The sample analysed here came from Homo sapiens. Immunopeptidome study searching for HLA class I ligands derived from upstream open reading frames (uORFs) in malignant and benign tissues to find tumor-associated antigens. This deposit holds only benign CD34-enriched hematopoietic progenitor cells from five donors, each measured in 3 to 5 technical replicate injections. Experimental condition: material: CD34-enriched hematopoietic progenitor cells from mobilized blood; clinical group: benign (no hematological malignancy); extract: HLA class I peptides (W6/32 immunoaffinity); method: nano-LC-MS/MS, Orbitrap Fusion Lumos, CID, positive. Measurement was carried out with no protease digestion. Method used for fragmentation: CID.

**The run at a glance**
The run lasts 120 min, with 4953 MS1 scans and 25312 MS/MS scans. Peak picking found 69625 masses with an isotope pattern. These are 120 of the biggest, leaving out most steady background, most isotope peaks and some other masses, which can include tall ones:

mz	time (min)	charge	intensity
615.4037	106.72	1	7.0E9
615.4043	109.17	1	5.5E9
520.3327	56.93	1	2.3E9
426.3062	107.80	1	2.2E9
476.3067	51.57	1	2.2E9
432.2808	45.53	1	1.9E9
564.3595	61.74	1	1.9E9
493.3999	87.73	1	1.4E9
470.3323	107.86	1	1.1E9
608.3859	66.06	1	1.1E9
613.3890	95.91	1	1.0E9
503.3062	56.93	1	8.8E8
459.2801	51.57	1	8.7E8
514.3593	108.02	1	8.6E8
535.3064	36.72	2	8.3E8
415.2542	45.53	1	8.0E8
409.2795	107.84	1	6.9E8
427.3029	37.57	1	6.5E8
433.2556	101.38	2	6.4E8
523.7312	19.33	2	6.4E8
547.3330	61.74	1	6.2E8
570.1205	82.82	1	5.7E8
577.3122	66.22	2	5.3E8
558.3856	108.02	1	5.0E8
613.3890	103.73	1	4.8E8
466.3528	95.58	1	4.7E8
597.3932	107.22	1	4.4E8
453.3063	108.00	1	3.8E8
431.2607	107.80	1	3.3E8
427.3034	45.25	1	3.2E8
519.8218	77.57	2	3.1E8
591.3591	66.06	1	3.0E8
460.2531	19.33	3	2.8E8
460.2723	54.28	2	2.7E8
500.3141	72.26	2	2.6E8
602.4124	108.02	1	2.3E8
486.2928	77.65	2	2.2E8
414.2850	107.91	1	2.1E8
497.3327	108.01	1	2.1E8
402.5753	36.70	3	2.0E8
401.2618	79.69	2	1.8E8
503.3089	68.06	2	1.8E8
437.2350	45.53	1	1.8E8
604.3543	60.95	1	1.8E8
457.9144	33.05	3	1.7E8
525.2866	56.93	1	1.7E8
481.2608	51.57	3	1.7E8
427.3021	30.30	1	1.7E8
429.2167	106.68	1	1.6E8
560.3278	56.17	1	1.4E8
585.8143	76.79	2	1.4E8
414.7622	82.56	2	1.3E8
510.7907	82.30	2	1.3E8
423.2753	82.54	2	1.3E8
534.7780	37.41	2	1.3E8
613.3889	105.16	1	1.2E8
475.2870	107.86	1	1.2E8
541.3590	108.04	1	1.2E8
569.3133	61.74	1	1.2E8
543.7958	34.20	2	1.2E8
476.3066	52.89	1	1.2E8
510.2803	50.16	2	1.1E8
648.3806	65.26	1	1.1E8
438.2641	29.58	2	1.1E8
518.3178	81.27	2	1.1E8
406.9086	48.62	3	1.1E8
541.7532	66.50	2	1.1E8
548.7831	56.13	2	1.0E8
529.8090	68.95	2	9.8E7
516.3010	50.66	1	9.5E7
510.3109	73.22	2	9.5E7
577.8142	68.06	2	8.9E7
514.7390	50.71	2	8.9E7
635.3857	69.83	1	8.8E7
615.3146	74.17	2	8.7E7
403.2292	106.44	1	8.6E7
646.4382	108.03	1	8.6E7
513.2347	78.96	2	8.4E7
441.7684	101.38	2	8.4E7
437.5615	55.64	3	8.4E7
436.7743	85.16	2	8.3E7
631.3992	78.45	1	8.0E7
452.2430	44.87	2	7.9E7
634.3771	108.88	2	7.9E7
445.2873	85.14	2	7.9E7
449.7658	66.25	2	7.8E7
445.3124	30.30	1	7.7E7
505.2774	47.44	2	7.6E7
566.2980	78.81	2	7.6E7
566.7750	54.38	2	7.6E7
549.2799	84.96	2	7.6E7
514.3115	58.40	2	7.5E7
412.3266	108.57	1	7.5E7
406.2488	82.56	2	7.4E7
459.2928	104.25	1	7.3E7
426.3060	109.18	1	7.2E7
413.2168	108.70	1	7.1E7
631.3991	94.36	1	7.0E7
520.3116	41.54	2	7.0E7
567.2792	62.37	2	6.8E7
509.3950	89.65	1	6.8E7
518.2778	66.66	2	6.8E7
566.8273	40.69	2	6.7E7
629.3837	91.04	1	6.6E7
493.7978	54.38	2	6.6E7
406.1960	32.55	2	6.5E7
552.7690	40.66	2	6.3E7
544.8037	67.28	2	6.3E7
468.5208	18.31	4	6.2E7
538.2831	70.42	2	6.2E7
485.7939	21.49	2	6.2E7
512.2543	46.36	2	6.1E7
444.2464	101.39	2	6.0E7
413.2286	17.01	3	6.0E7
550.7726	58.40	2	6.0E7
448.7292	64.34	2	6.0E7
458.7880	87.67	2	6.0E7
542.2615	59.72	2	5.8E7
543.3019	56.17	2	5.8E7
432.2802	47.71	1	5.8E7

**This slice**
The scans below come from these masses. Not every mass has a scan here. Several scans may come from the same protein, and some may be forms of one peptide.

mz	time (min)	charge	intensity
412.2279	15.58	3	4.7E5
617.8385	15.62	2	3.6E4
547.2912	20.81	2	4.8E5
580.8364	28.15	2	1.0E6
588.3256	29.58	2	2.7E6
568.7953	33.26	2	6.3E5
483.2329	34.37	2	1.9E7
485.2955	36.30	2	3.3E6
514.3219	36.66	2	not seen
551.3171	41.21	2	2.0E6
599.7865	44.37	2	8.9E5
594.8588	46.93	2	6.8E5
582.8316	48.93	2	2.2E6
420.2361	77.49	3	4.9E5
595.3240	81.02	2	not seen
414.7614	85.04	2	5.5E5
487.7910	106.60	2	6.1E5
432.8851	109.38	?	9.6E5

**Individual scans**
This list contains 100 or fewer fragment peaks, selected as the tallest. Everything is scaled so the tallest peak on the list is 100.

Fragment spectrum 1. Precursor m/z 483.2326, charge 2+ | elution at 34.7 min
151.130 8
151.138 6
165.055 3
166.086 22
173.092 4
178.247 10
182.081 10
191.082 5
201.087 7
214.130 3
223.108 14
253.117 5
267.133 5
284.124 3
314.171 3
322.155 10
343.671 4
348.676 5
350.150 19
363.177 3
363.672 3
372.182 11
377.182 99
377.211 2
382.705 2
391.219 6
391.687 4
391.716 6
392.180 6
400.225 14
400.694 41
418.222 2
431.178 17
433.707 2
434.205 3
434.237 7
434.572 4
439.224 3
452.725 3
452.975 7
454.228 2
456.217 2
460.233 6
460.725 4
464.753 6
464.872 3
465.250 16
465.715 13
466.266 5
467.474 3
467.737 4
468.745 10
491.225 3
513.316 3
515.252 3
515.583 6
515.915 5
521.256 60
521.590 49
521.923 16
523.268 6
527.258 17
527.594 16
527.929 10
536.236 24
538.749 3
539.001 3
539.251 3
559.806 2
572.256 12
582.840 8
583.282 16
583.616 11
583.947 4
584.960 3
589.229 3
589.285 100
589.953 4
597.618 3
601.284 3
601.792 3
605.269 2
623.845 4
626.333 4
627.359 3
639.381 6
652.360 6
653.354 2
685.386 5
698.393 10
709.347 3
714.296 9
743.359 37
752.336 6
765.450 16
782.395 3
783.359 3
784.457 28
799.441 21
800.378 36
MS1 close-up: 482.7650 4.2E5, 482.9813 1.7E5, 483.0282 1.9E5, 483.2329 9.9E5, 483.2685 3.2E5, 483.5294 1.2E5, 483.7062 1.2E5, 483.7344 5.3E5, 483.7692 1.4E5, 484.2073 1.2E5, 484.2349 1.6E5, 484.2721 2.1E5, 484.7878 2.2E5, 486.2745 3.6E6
Assignments:
- y1 +F, 166.086
- y2 +G, 223.108
- y4 +PG, 377.182
- y5 +N, 491.225
- y7 +GG, 605.269
- y8 +F, 752.336
- b2 +GR, 214.130
- b4 +FG, 418.222
- b6 +GN, 589.285
- b7(2+) +P, 343.671
- b8 +G, 743.359
- b8(2+), 372.182
- b9 +G, 800.378
- b9(2+), 400.694
- b6-NH3, 572.256
- b8-H2O(2+), 363.177
- b8-NH3(2+), 363.672
- b9-NH3, 783.359
- b9-H2O(2+), 391.687
- b9-NH3(2+), 392.180
Potential peptides: {"GRFGGNPGGF": 0.99}

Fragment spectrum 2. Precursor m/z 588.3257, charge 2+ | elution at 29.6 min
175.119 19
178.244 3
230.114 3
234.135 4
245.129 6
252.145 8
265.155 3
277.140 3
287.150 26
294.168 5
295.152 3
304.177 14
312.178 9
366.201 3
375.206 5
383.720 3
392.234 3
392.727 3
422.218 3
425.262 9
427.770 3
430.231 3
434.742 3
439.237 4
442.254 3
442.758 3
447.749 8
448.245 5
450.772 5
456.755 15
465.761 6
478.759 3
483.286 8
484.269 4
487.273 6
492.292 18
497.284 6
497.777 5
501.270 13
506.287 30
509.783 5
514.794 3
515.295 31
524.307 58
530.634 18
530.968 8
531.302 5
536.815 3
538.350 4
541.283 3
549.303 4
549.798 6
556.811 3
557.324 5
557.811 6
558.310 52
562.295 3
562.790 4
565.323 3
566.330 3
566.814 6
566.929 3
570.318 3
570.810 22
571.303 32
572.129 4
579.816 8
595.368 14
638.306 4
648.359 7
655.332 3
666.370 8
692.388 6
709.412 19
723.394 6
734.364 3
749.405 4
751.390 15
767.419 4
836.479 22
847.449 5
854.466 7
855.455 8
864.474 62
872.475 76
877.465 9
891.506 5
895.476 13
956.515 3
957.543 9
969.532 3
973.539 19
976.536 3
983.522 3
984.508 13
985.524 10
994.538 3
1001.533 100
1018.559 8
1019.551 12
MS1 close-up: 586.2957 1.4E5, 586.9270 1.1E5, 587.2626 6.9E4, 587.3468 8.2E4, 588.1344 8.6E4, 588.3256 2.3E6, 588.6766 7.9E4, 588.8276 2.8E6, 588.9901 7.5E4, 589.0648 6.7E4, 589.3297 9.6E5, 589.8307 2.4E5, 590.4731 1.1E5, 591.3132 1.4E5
Assignments:
- y1 +R, 175.119
- y2 +H, 312.178
- y3 +I, 425.262
- y4 +L, 538.350
- y5 +G, 595.368
- y6 +N, 709.412
- y7 +Y, 872.475
- y8(2+) +R, 514.794
- b2 +FR, 304.177
- b5 +YNG, 638.306
- b6 +L, 751.390
- b7 +I, 864.474
- b8 +H, 1001.533
- b8(2+), 501.270
- y2-H2O, 294.168
- y2-NH3, 295.152
- y6-NH3, 692.388
- y7-NH3, 855.455
- b2-NH3, 287.150
- b6-NH3, 734.364
- b7-NH3, 847.449
- b8-H2O, 983.522
- b8-NH3, 984.508
- a6, 723.394
- a7, 836.479
- a8, 973.539
- precursor-NH3(2+), 579.816
Potential peptides: {"FRYNGLIHR": 0.99}

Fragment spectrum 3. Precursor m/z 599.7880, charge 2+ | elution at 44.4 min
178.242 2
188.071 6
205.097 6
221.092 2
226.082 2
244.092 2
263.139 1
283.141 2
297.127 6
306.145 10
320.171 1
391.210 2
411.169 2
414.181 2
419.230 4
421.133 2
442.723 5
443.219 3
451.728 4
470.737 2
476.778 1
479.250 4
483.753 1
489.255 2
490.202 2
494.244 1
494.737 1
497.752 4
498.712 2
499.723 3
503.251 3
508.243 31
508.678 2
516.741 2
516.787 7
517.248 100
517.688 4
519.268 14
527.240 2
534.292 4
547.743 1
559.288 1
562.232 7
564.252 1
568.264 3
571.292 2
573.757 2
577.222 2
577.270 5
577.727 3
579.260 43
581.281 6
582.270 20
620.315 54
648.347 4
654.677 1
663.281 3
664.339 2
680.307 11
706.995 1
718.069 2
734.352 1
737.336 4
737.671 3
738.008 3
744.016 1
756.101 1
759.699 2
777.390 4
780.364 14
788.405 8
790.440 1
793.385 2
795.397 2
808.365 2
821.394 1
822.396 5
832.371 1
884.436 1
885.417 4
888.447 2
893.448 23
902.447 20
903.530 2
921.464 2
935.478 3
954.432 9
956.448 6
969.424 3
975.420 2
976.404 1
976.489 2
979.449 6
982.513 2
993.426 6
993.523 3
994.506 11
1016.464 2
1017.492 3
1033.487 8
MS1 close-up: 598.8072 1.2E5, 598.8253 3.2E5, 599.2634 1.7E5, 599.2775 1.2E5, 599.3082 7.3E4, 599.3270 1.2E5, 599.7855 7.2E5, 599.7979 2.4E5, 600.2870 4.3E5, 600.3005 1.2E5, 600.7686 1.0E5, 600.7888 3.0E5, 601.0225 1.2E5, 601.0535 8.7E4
Assignments:
- y2 +MF, 297.127
- y3 +N, 411.169
- y5 +PA, 579.260
- y6 +T, 680.307
- y7 +Q, 808.365
- b2 +RY, 320.171
- b3 +A, 391.210
- b4 +Q, 519.268
- b5 +T, 620.315
- b7 +PA, 788.405
- b8 +N, 902.447
- b8(2+), 451.728
- b9 +M, 1033.487
- b9(2+), 517.248
- y5-NH3, 562.232
- y6-NH3, 663.281
- b8-H2O, 884.436
- b8-NH3, 885.417
- b8-H2O(2+), 442.723
- b8-NH3(2+), 443.219
- b9-NH3, 1016.464
- b9-H2O(2+), 508.243
- int. PAN, 283.141
- int. PANM, 414.181
Potential peptides: {"RYAQTPANMF": 0.99}
Likely co-fragmented peptide: SEAAHQGVITW, charge 2, m/z 599.80; its peaks: y1 205.097, y2 306.145, y3 419.230, b8 780.364, b9 893.448, y9 982.513

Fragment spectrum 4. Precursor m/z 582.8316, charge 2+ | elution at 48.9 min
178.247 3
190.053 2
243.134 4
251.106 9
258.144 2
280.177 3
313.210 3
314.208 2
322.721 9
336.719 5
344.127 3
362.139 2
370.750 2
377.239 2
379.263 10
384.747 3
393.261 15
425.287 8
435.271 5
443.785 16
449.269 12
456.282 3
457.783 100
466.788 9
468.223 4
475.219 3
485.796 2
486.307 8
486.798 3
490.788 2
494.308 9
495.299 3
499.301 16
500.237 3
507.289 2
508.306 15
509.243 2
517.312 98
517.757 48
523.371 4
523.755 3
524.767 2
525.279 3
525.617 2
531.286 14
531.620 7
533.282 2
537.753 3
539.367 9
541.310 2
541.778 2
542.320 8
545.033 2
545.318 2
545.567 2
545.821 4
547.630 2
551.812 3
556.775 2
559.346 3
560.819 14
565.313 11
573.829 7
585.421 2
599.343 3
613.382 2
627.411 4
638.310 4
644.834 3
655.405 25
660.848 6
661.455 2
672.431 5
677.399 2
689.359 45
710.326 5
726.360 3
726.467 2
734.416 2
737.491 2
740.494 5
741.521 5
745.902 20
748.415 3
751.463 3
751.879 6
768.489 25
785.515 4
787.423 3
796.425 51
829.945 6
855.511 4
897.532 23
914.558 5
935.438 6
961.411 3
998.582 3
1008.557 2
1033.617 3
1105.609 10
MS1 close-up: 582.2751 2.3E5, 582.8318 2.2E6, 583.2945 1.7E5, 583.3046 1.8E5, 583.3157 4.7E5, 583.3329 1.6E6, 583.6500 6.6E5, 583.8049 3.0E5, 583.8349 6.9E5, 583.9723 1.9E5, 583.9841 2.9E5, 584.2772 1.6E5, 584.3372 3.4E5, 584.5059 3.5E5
Assignments:
- y2 +TM, 251.106
- y8, 1008.557
- b2 +RR, 313.210
- b4 +VF, 559.346
- b4(2+), 280.177
- b5 +I, 672.431
- b5(2+), 336.719
- b6 +I, 785.515
- b6(2+), 393.261
- b7 +E, 914.558
- b7(2+), 457.783
- b8(2+) +T, 508.306
- y3-H2O, 362.139
- y4-H2O, 475.219
- b4-NH3, 542.320
- b5-NH3, 655.405
- b6-NH3, 768.489
- b6-NH3(2+), 384.747
- b7-NH3, 897.532
- b7-NH3(2+), 449.269
- b8-NH3, 998.582
- b8-H2O(2+), 499.301
- precursor-H2O(2+), 573.829
Potential peptides: {"RRVFIIETM": 0.99}

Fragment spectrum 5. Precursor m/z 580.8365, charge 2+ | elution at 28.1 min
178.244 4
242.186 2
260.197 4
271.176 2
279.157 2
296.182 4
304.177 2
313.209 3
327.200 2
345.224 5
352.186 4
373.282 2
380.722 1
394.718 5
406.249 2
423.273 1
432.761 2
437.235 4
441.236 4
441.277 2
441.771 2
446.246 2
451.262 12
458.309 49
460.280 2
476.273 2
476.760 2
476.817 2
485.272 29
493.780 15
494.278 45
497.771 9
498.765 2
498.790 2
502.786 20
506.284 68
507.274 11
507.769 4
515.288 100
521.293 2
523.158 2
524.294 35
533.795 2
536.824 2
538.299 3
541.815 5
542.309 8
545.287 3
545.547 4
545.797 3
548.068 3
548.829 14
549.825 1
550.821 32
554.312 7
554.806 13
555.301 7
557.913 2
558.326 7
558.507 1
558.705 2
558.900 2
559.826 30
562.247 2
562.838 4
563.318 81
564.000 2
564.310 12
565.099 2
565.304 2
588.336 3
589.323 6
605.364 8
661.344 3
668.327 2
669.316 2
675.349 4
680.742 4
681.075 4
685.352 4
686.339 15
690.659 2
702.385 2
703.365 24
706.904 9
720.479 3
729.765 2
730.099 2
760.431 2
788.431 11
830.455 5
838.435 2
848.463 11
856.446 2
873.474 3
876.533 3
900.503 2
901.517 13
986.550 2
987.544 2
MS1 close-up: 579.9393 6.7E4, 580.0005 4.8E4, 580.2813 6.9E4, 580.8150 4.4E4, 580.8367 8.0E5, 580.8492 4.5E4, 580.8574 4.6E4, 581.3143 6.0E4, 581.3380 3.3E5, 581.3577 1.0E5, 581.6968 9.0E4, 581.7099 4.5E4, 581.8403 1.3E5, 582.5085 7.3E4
Assignments:
- y4, 458.309
- y7 +FQD, 848.463
- y8(2+) +R, 502.786
- b2 +RR, 313.209
- b3 +F, 460.280
- b4 +Q, 588.336
- b5 +D, 703.365
- b5(2+), 352.186
- b7 +AV, 873.474
- b7(2+), 437.235
- b8(2+) +R, 515.288
- y2-NH3, 271.176
- y7-H2O, 830.455
- y8-H2O, 986.550
- y8-NH3, 987.544
- y8-H2O(2+), 493.780
- b2-NH3, 296.182
- b5-H2O, 685.352
- b5-NH3, 686.339
- b7-NH3, 856.446
- b8-H2O(2+), 506.284
- int. RF, 304.177
Potential peptides: {"RRFQDAVRL": 0.99}

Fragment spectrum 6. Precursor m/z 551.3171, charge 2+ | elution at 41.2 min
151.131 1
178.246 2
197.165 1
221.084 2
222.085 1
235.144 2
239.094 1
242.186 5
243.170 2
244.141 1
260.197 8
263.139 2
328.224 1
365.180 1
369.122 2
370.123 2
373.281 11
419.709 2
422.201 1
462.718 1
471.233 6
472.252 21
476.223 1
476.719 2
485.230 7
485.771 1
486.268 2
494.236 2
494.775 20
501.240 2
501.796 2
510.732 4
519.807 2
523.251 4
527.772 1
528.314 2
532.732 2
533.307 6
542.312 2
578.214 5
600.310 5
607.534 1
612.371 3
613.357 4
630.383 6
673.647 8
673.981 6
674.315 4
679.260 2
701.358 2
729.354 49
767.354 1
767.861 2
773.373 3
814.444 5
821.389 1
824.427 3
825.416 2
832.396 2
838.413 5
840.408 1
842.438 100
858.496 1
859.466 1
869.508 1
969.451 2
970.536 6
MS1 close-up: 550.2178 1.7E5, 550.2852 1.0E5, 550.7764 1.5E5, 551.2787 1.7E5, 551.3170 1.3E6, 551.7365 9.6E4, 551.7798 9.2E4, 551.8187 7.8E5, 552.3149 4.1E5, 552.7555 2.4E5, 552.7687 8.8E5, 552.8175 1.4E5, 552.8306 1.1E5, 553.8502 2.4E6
Assignments:
- y2 +KL, 260.197
- y3 +L, 373.281
- y5 +QE, 630.383
- y7 +LD, 858.496
- b2 +SR, 244.141
- b4 +LD, 472.252
- b5 +Q, 600.310
- b6 +E, 729.354
- b6(2+), 365.180
- b7 +L, 842.438
- b8 +K, 970.536
- b8(2+), 485.771
- y2-H2O, 242.186
- y2-NH3, 243.170
- y5-H2O, 612.371
- y5-NH3, 613.357
- b7-H2O, 824.427
- b7-NH3, 825.416
- a6, 701.358
- a7, 814.444
- precursor-H2O(2+), 542.312
Potential peptides: {"SRLDQELKL": 0.99}

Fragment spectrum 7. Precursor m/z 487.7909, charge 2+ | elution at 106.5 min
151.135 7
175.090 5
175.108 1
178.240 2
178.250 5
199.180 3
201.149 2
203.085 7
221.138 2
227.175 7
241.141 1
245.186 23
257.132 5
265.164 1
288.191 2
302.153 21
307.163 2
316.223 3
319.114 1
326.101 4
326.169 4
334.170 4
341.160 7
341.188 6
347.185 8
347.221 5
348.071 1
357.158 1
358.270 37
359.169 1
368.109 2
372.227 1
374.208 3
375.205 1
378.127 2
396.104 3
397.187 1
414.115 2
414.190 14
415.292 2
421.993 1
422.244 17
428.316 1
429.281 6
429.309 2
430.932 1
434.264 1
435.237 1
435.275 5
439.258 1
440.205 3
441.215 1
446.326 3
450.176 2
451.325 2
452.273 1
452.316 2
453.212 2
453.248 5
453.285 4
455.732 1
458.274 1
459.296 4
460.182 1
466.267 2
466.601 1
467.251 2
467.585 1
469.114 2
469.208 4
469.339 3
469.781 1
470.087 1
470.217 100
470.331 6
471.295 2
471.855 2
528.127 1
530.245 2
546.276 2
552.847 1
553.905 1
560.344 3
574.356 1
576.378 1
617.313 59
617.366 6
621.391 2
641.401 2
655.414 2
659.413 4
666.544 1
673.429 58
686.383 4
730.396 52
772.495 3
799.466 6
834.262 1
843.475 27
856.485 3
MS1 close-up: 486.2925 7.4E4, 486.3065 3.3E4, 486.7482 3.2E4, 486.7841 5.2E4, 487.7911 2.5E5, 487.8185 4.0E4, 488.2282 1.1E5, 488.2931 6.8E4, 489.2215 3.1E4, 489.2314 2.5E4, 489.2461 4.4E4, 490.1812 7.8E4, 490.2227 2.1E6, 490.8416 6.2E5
Assignments:
- y2 +LL, 245.186
- y3 +I, 358.270
- y4 +A, 429.309
- y5 +F, 576.378
- y6 +P, 673.429
- y7 +V, 772.495
- b2 +AM, 203.085
- b3 +V, 302.153
- b5 +PF, 546.276
- b6 +A, 617.313
- b7 +I, 730.396
- b8 +L, 843.475
- y2-H2O, 227.175
- a2, 175.090
Potential peptides: {"AMVPFAILL": 0.99}

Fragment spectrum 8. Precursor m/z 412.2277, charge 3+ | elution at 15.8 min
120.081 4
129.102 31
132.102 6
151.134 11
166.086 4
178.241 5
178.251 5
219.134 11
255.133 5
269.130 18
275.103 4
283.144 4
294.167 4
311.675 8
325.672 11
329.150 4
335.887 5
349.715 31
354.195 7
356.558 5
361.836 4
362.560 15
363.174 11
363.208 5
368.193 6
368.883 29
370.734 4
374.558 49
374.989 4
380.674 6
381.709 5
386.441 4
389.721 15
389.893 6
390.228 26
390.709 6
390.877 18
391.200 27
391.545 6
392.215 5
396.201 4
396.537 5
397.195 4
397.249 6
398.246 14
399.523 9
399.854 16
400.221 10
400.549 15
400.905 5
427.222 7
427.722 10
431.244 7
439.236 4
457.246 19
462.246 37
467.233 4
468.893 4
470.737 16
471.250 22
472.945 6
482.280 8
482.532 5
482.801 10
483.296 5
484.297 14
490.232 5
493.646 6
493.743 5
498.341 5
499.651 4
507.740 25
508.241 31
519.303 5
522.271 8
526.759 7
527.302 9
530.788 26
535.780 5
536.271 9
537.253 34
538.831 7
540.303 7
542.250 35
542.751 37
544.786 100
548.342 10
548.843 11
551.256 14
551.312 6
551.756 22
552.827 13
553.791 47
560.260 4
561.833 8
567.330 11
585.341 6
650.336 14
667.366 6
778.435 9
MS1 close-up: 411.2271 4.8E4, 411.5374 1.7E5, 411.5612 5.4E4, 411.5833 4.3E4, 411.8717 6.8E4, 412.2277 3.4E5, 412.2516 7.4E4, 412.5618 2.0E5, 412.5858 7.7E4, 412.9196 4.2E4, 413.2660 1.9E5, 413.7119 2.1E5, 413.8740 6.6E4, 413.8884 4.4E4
Assignments:
- y3 +YFK, 457.246
- y4 +K, 585.341
- y5(2+) +L, 349.715
- b2 +HR, 294.167
- b4 +NE, 537.253
- b4(2+), 269.130
- b5 +L, 650.336
- b5(2+), 325.672
- b6 +K, 778.435
- b6(2+), 389.721
- b7(2+) +Y, 471.250
- b8(2+) +F, 544.786
- y1-H2O, 129.102
- y3-H2O, 439.236
- y4-H2O, 567.330
- y8-H2O(2+), 540.303
- b7-H2O(2+), 462.246
- b8-H2O(2+), 535.780
- b8-NH3(2+), 536.271
- immonium F, 120.081
Potential peptides: {"HRNELKYFK": 0.99}

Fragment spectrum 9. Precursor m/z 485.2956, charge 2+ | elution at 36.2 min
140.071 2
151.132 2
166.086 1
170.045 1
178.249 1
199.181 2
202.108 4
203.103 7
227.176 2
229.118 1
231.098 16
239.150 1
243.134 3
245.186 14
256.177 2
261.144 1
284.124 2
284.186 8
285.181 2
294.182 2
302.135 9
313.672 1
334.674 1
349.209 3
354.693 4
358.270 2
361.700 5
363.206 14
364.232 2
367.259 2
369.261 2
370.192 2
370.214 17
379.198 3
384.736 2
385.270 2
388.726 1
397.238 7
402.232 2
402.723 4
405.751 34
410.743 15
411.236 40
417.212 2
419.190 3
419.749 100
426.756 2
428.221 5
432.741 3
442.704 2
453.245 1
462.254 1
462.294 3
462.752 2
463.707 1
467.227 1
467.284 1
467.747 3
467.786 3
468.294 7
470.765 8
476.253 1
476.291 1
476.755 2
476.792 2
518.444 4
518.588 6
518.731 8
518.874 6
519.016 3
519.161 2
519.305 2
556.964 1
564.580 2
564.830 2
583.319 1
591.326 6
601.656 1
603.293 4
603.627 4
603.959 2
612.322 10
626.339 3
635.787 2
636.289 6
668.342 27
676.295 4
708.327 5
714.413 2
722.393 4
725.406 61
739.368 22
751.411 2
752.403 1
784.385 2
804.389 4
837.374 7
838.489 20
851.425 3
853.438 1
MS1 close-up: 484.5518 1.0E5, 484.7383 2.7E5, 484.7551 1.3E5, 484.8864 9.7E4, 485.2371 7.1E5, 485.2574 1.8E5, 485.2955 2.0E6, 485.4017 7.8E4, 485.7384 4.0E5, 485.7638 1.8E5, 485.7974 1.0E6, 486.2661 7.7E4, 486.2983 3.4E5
Assignments:
- y2 +LI, 245.186
- y3 +I, 358.270
- y7, 714.413
- b2 +VR, 256.177
- b6, 612.322
- b7 +I, 725.406
- b7(2+), 363.206
- b8 +L, 838.489
- b8(2+), 419.749
- y2-H2O, 227.176
- b2-NH3, 239.150
- b7-NH3(2+), 354.693
- b8-H2O(2+), 410.743
- b8-NH3(2+), 411.236
- precursor-H2O(2+), 476.291
Potential peptides: {"VRNGGQILI": 0.99}

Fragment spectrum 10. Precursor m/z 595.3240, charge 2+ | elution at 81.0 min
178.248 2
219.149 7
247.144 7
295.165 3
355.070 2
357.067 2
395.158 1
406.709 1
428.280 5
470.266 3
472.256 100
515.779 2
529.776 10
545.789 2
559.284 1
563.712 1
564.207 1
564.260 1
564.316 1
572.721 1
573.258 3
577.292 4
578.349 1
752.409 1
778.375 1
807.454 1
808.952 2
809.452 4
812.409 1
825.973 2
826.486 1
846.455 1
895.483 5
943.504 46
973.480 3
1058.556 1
Assignments:
- y2 +YL, 295.165
- y6, 846.455
- y7 +P, 943.504
- y7(2+), 472.256
- y8(2+) +F, 545.789
- b2 +VF, 247.144
- b7, 895.483
- b8 +Y, 1058.556
- b8(2+), 529.776
- a2, 219.149
- int. PFRTFY, 812.409
Potential peptides: {"VFPFRTFYL": 0.99}

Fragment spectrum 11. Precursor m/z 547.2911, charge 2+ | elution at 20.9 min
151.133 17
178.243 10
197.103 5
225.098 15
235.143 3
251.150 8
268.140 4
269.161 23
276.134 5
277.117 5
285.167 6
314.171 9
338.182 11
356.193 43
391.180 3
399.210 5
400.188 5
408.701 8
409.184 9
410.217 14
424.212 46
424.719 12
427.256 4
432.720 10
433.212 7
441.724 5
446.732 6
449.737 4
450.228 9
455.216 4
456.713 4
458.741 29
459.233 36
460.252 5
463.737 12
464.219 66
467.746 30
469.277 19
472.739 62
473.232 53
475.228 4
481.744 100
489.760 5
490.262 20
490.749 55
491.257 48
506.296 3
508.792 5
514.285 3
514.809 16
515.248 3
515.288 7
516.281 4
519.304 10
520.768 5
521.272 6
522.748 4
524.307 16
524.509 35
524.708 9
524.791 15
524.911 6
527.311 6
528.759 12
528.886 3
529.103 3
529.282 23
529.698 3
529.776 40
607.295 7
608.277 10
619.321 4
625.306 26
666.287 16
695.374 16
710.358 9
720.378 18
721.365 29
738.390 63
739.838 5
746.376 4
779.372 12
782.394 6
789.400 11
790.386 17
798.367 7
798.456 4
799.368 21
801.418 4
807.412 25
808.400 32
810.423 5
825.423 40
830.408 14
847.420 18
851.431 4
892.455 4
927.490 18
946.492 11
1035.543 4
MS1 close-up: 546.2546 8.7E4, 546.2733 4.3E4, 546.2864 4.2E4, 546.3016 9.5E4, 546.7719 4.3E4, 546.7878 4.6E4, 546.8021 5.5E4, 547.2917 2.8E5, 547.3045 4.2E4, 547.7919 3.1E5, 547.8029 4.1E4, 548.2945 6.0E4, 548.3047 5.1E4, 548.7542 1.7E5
Assignments:
- y2 +HL, 269.161
- y3 +S, 356.193
- y4 +I, 469.277
- y4(2+), 235.143
- y6 +PE, 695.374
- b2 +QR, 285.167
- b3 +N, 399.210
- b5 +PE, 625.306
- b6 +I, 738.390
- b7 +S, 825.423
- b8(2+) +H, 481.744
- y2-H2O, 251.150
- y3-H2O, 338.182
- b2-NH3, 268.140
- b5-H2O, 607.295
- b5-NH3, 608.277
- b6-H2O, 720.378
- b6-NH3, 721.365
- b7-H2O, 807.412
- b7-NH3, 808.400
- b8-H2O(2+), 472.739
- b8-NH3(2+), 473.232
Potential peptides: {"QRNPEISHL": 0.99}

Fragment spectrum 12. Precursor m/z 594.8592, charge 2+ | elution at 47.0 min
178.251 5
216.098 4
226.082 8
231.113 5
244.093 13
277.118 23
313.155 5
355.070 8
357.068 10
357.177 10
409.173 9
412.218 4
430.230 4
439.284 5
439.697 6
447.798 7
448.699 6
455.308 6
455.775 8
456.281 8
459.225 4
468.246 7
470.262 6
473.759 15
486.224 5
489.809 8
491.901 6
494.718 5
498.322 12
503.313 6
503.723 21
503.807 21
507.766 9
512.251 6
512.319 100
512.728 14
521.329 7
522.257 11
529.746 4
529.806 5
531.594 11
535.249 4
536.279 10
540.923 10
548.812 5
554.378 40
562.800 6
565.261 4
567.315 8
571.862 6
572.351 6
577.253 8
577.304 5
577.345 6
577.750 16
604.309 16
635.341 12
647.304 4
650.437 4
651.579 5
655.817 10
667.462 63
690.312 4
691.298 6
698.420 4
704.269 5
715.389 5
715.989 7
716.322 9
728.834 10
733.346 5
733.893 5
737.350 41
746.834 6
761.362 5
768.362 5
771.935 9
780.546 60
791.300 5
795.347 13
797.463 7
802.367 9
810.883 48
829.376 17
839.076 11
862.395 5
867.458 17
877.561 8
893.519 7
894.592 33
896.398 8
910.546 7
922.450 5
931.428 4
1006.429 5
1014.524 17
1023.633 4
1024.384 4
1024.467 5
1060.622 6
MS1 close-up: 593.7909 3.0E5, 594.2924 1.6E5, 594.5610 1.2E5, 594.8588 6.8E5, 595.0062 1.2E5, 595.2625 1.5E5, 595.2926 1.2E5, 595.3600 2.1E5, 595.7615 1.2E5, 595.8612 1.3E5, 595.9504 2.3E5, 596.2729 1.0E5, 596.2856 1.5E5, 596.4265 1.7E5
Assignments:
- y3 +NEF, 409.173
- y4 +L, 522.257
- y5 +I, 635.341
- y9, 1060.622
- b4, 455.308
- b5 +V, 554.378
- b6 +I, 667.462
- b7 +L, 780.546
- b8 +N, 894.592
- b8(2+), 447.798
- b9 +E, 1023.633
- b9(2+), 512.319
- y2-H2O, 277.118
- b6-NH3, 650.437
- b8-NH3, 877.561
- b8-NH3(2+), 439.284
- b9-H2O(2+), 503.313
- b9-NH3(2+), 503.807
- int. LNE, 357.177
- int. ILNE, 470.262
Potential peptides: {"KRVAVILNEF": 0.99}

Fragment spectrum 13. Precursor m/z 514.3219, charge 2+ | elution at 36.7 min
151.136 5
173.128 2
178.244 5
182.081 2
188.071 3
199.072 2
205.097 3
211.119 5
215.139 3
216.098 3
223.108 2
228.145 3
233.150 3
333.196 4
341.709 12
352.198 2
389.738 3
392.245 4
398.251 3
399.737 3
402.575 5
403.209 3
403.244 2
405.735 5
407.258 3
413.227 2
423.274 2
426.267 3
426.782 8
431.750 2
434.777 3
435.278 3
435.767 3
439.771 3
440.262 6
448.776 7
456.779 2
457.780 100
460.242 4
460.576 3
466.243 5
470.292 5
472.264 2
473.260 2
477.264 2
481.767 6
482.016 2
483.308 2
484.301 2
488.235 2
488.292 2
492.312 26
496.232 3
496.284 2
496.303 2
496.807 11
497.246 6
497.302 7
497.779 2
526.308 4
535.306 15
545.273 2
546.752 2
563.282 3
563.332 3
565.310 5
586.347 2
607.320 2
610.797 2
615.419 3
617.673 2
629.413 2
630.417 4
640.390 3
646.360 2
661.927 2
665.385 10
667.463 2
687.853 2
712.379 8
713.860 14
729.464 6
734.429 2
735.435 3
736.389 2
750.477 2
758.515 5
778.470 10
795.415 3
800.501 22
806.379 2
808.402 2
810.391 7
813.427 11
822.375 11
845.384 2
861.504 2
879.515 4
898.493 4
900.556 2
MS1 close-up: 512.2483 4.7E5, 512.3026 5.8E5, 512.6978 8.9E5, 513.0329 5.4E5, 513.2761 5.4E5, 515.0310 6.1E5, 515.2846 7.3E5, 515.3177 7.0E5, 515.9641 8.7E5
Assignments:
- y2 +TL, 233.150
- y5 +LRL, 615.419
- y6 +N, 729.464
- y7 +A, 800.501
- b2 +AR, 228.145
- b4 +AN, 413.227
- b5 +L, 526.308
- b6(2+) +R, 341.709
- b7(2+) +L, 398.251
- b8(2+) +T, 448.776
- y2-H2O, 215.139
- y8-NH3(2+), 470.292
- b2-NH3, 211.119
- b6-NH3, 665.385
- b6-NH3(2+), 333.196
- b7-NH3, 778.470
- b7-NH3(2+), 389.738
- b8-NH3, 879.515
- b8-H2O(2+), 439.771
- b8-NH3(2+), 440.262
Potential peptides: {"ARANLRLTL": 0.99}
Likely co-fragmented peptide: SQTFVNPHV, charge 2, m/z 514.76; its peaks: b2 216.098, y3 352.198, y4 466.243, b5 563.282, y5 565.310, y6 712.379, y7 813.427

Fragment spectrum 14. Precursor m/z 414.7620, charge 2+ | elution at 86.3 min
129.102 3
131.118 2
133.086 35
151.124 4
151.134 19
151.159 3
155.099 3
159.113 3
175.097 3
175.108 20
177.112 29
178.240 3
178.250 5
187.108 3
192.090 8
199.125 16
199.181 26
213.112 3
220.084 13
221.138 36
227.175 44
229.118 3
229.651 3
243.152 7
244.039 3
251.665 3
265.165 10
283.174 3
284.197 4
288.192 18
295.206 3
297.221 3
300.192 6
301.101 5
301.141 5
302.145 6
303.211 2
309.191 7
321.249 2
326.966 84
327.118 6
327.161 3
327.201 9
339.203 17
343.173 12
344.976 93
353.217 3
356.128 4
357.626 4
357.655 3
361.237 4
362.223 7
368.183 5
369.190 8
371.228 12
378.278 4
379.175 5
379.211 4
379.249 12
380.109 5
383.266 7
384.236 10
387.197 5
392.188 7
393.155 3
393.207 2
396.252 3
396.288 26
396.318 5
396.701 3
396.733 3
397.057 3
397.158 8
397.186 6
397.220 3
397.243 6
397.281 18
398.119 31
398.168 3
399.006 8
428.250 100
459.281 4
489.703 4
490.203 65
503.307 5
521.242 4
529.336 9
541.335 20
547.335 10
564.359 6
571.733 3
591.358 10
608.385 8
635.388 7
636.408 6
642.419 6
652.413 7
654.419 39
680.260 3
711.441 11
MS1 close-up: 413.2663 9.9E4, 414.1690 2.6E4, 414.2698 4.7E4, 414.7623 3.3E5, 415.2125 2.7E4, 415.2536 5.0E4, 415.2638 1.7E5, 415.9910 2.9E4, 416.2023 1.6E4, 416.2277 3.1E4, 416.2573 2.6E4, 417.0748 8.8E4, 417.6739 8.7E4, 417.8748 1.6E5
Assignments:
- y2 +GV, 175.108
- y3 +I, 288.192
- y6 +GAL, 529.336
- y7 +L, 642.419
- b2 +SV, 187.108
- b3 +L, 300.192
- b5 +GA, 428.250
- b6 +L, 541.335
- b7 +I, 654.419
- b8 +G, 711.441
- y4-H2O, 383.266
- b4-H2O, 339.203
- b7-H2O, 636.408
- a2, 159.113
- int. LIG, 284.197
Potential peptides: {"SVLGALIGV": 0.99}

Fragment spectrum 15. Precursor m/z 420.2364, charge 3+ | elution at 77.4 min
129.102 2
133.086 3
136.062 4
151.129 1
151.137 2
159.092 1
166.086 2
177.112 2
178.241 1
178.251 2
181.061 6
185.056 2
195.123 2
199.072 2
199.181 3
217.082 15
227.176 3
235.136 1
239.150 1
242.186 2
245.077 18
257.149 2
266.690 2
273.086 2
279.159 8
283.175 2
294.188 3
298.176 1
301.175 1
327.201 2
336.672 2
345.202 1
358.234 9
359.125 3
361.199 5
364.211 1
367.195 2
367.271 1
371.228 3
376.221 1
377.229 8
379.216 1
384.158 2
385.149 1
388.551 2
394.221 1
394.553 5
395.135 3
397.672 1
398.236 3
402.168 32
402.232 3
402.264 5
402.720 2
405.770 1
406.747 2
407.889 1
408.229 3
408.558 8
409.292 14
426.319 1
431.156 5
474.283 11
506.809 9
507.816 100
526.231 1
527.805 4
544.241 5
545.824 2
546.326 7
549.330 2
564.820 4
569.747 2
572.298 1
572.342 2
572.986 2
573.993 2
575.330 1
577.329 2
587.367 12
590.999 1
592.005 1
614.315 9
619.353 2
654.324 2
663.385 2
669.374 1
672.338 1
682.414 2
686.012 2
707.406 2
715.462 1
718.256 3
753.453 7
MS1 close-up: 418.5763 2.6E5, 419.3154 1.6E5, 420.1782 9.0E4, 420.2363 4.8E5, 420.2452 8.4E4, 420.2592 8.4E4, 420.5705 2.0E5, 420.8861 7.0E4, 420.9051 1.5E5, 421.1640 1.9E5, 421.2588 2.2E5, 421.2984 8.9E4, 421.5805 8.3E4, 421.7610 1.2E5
Assignments:
- y2 +RW, 361.199
- y3 +L, 474.283
- y4 +I, 587.367
- y4(2+), 294.188
- y5 +K, 715.462
- y5(2+), 358.234
- y7(2+) +WI, 507.816
- y8(2+) +E, 572.342
- b2 +DE, 245.077
- b3 +W, 431.156
- b4 +I, 544.241
- b5 +K, 672.338
- b5(2+), 336.672
- b8(2+) +ILR, 527.805
- b4-H2O, 526.231
- b5-H2O, 654.324
- a2, 217.082
- int. IL-CO, 199.181
- int. IL, 227.176
- int. IK, 242.186
- immonium W, 159.092
Potential peptides: {"DEWIKILRW": 0.99}

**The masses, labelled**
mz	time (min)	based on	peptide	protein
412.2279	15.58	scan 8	HRNELKYFK	DAPP1
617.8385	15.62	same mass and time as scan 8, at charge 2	HRNELKYFK	DAPP1
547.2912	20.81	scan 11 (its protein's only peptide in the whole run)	QRNPEISHL	UBQLN2 (rests on one peptide)
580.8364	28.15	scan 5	RRFQDAVRL	PFKP
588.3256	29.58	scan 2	FRYNGLIHR	RPL28
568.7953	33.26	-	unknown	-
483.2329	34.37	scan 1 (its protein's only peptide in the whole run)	GRFGGNPGGF	TARDBP (rests on one peptide)
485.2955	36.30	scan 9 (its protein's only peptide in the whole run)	VRNGGQILI	SEC13 (rests on one peptide)
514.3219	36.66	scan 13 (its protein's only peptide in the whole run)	ARANLRLTL	WDR62 (rests on one peptide)
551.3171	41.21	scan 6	SRLDQELKL	RPS9
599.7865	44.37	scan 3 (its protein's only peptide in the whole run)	RYAQTPANMF	RNASE2 (rests on one peptide)
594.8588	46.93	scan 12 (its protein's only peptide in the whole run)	KRVAVILNEF	ZNG1A (or a close relative) (rests on one peptide)
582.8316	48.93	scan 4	RRVFIIETM	PFKP (or a close relative)
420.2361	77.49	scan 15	DEWIKILRW	DAPP1
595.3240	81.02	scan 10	VFPFRTFYL	DAPP1
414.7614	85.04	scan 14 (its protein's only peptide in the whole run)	SVLGALIGV	CCDC51 (rests on one peptide)
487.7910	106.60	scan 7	AMVPFAILL	MFSD2B
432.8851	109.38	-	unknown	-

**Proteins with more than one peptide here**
- Scans 4 and 5: 2 peptides of ATP-dependent 6-phosphofructokinase, platelet type (PFKP, Q01813). These scans cover residues 374-382 and 575-583 of its 784 residues. 1 of the peptides could also come from a close relative.
- Scans 8, 10 and 15: 3 peptides of Dual adapter for phosphotyrosine and 3-phosphotyrosine and 3-phosphoinositide (DAPP1, Q9UN19). These scans cover residues 189-197, 231-239 and 248-256 of its 280 residues.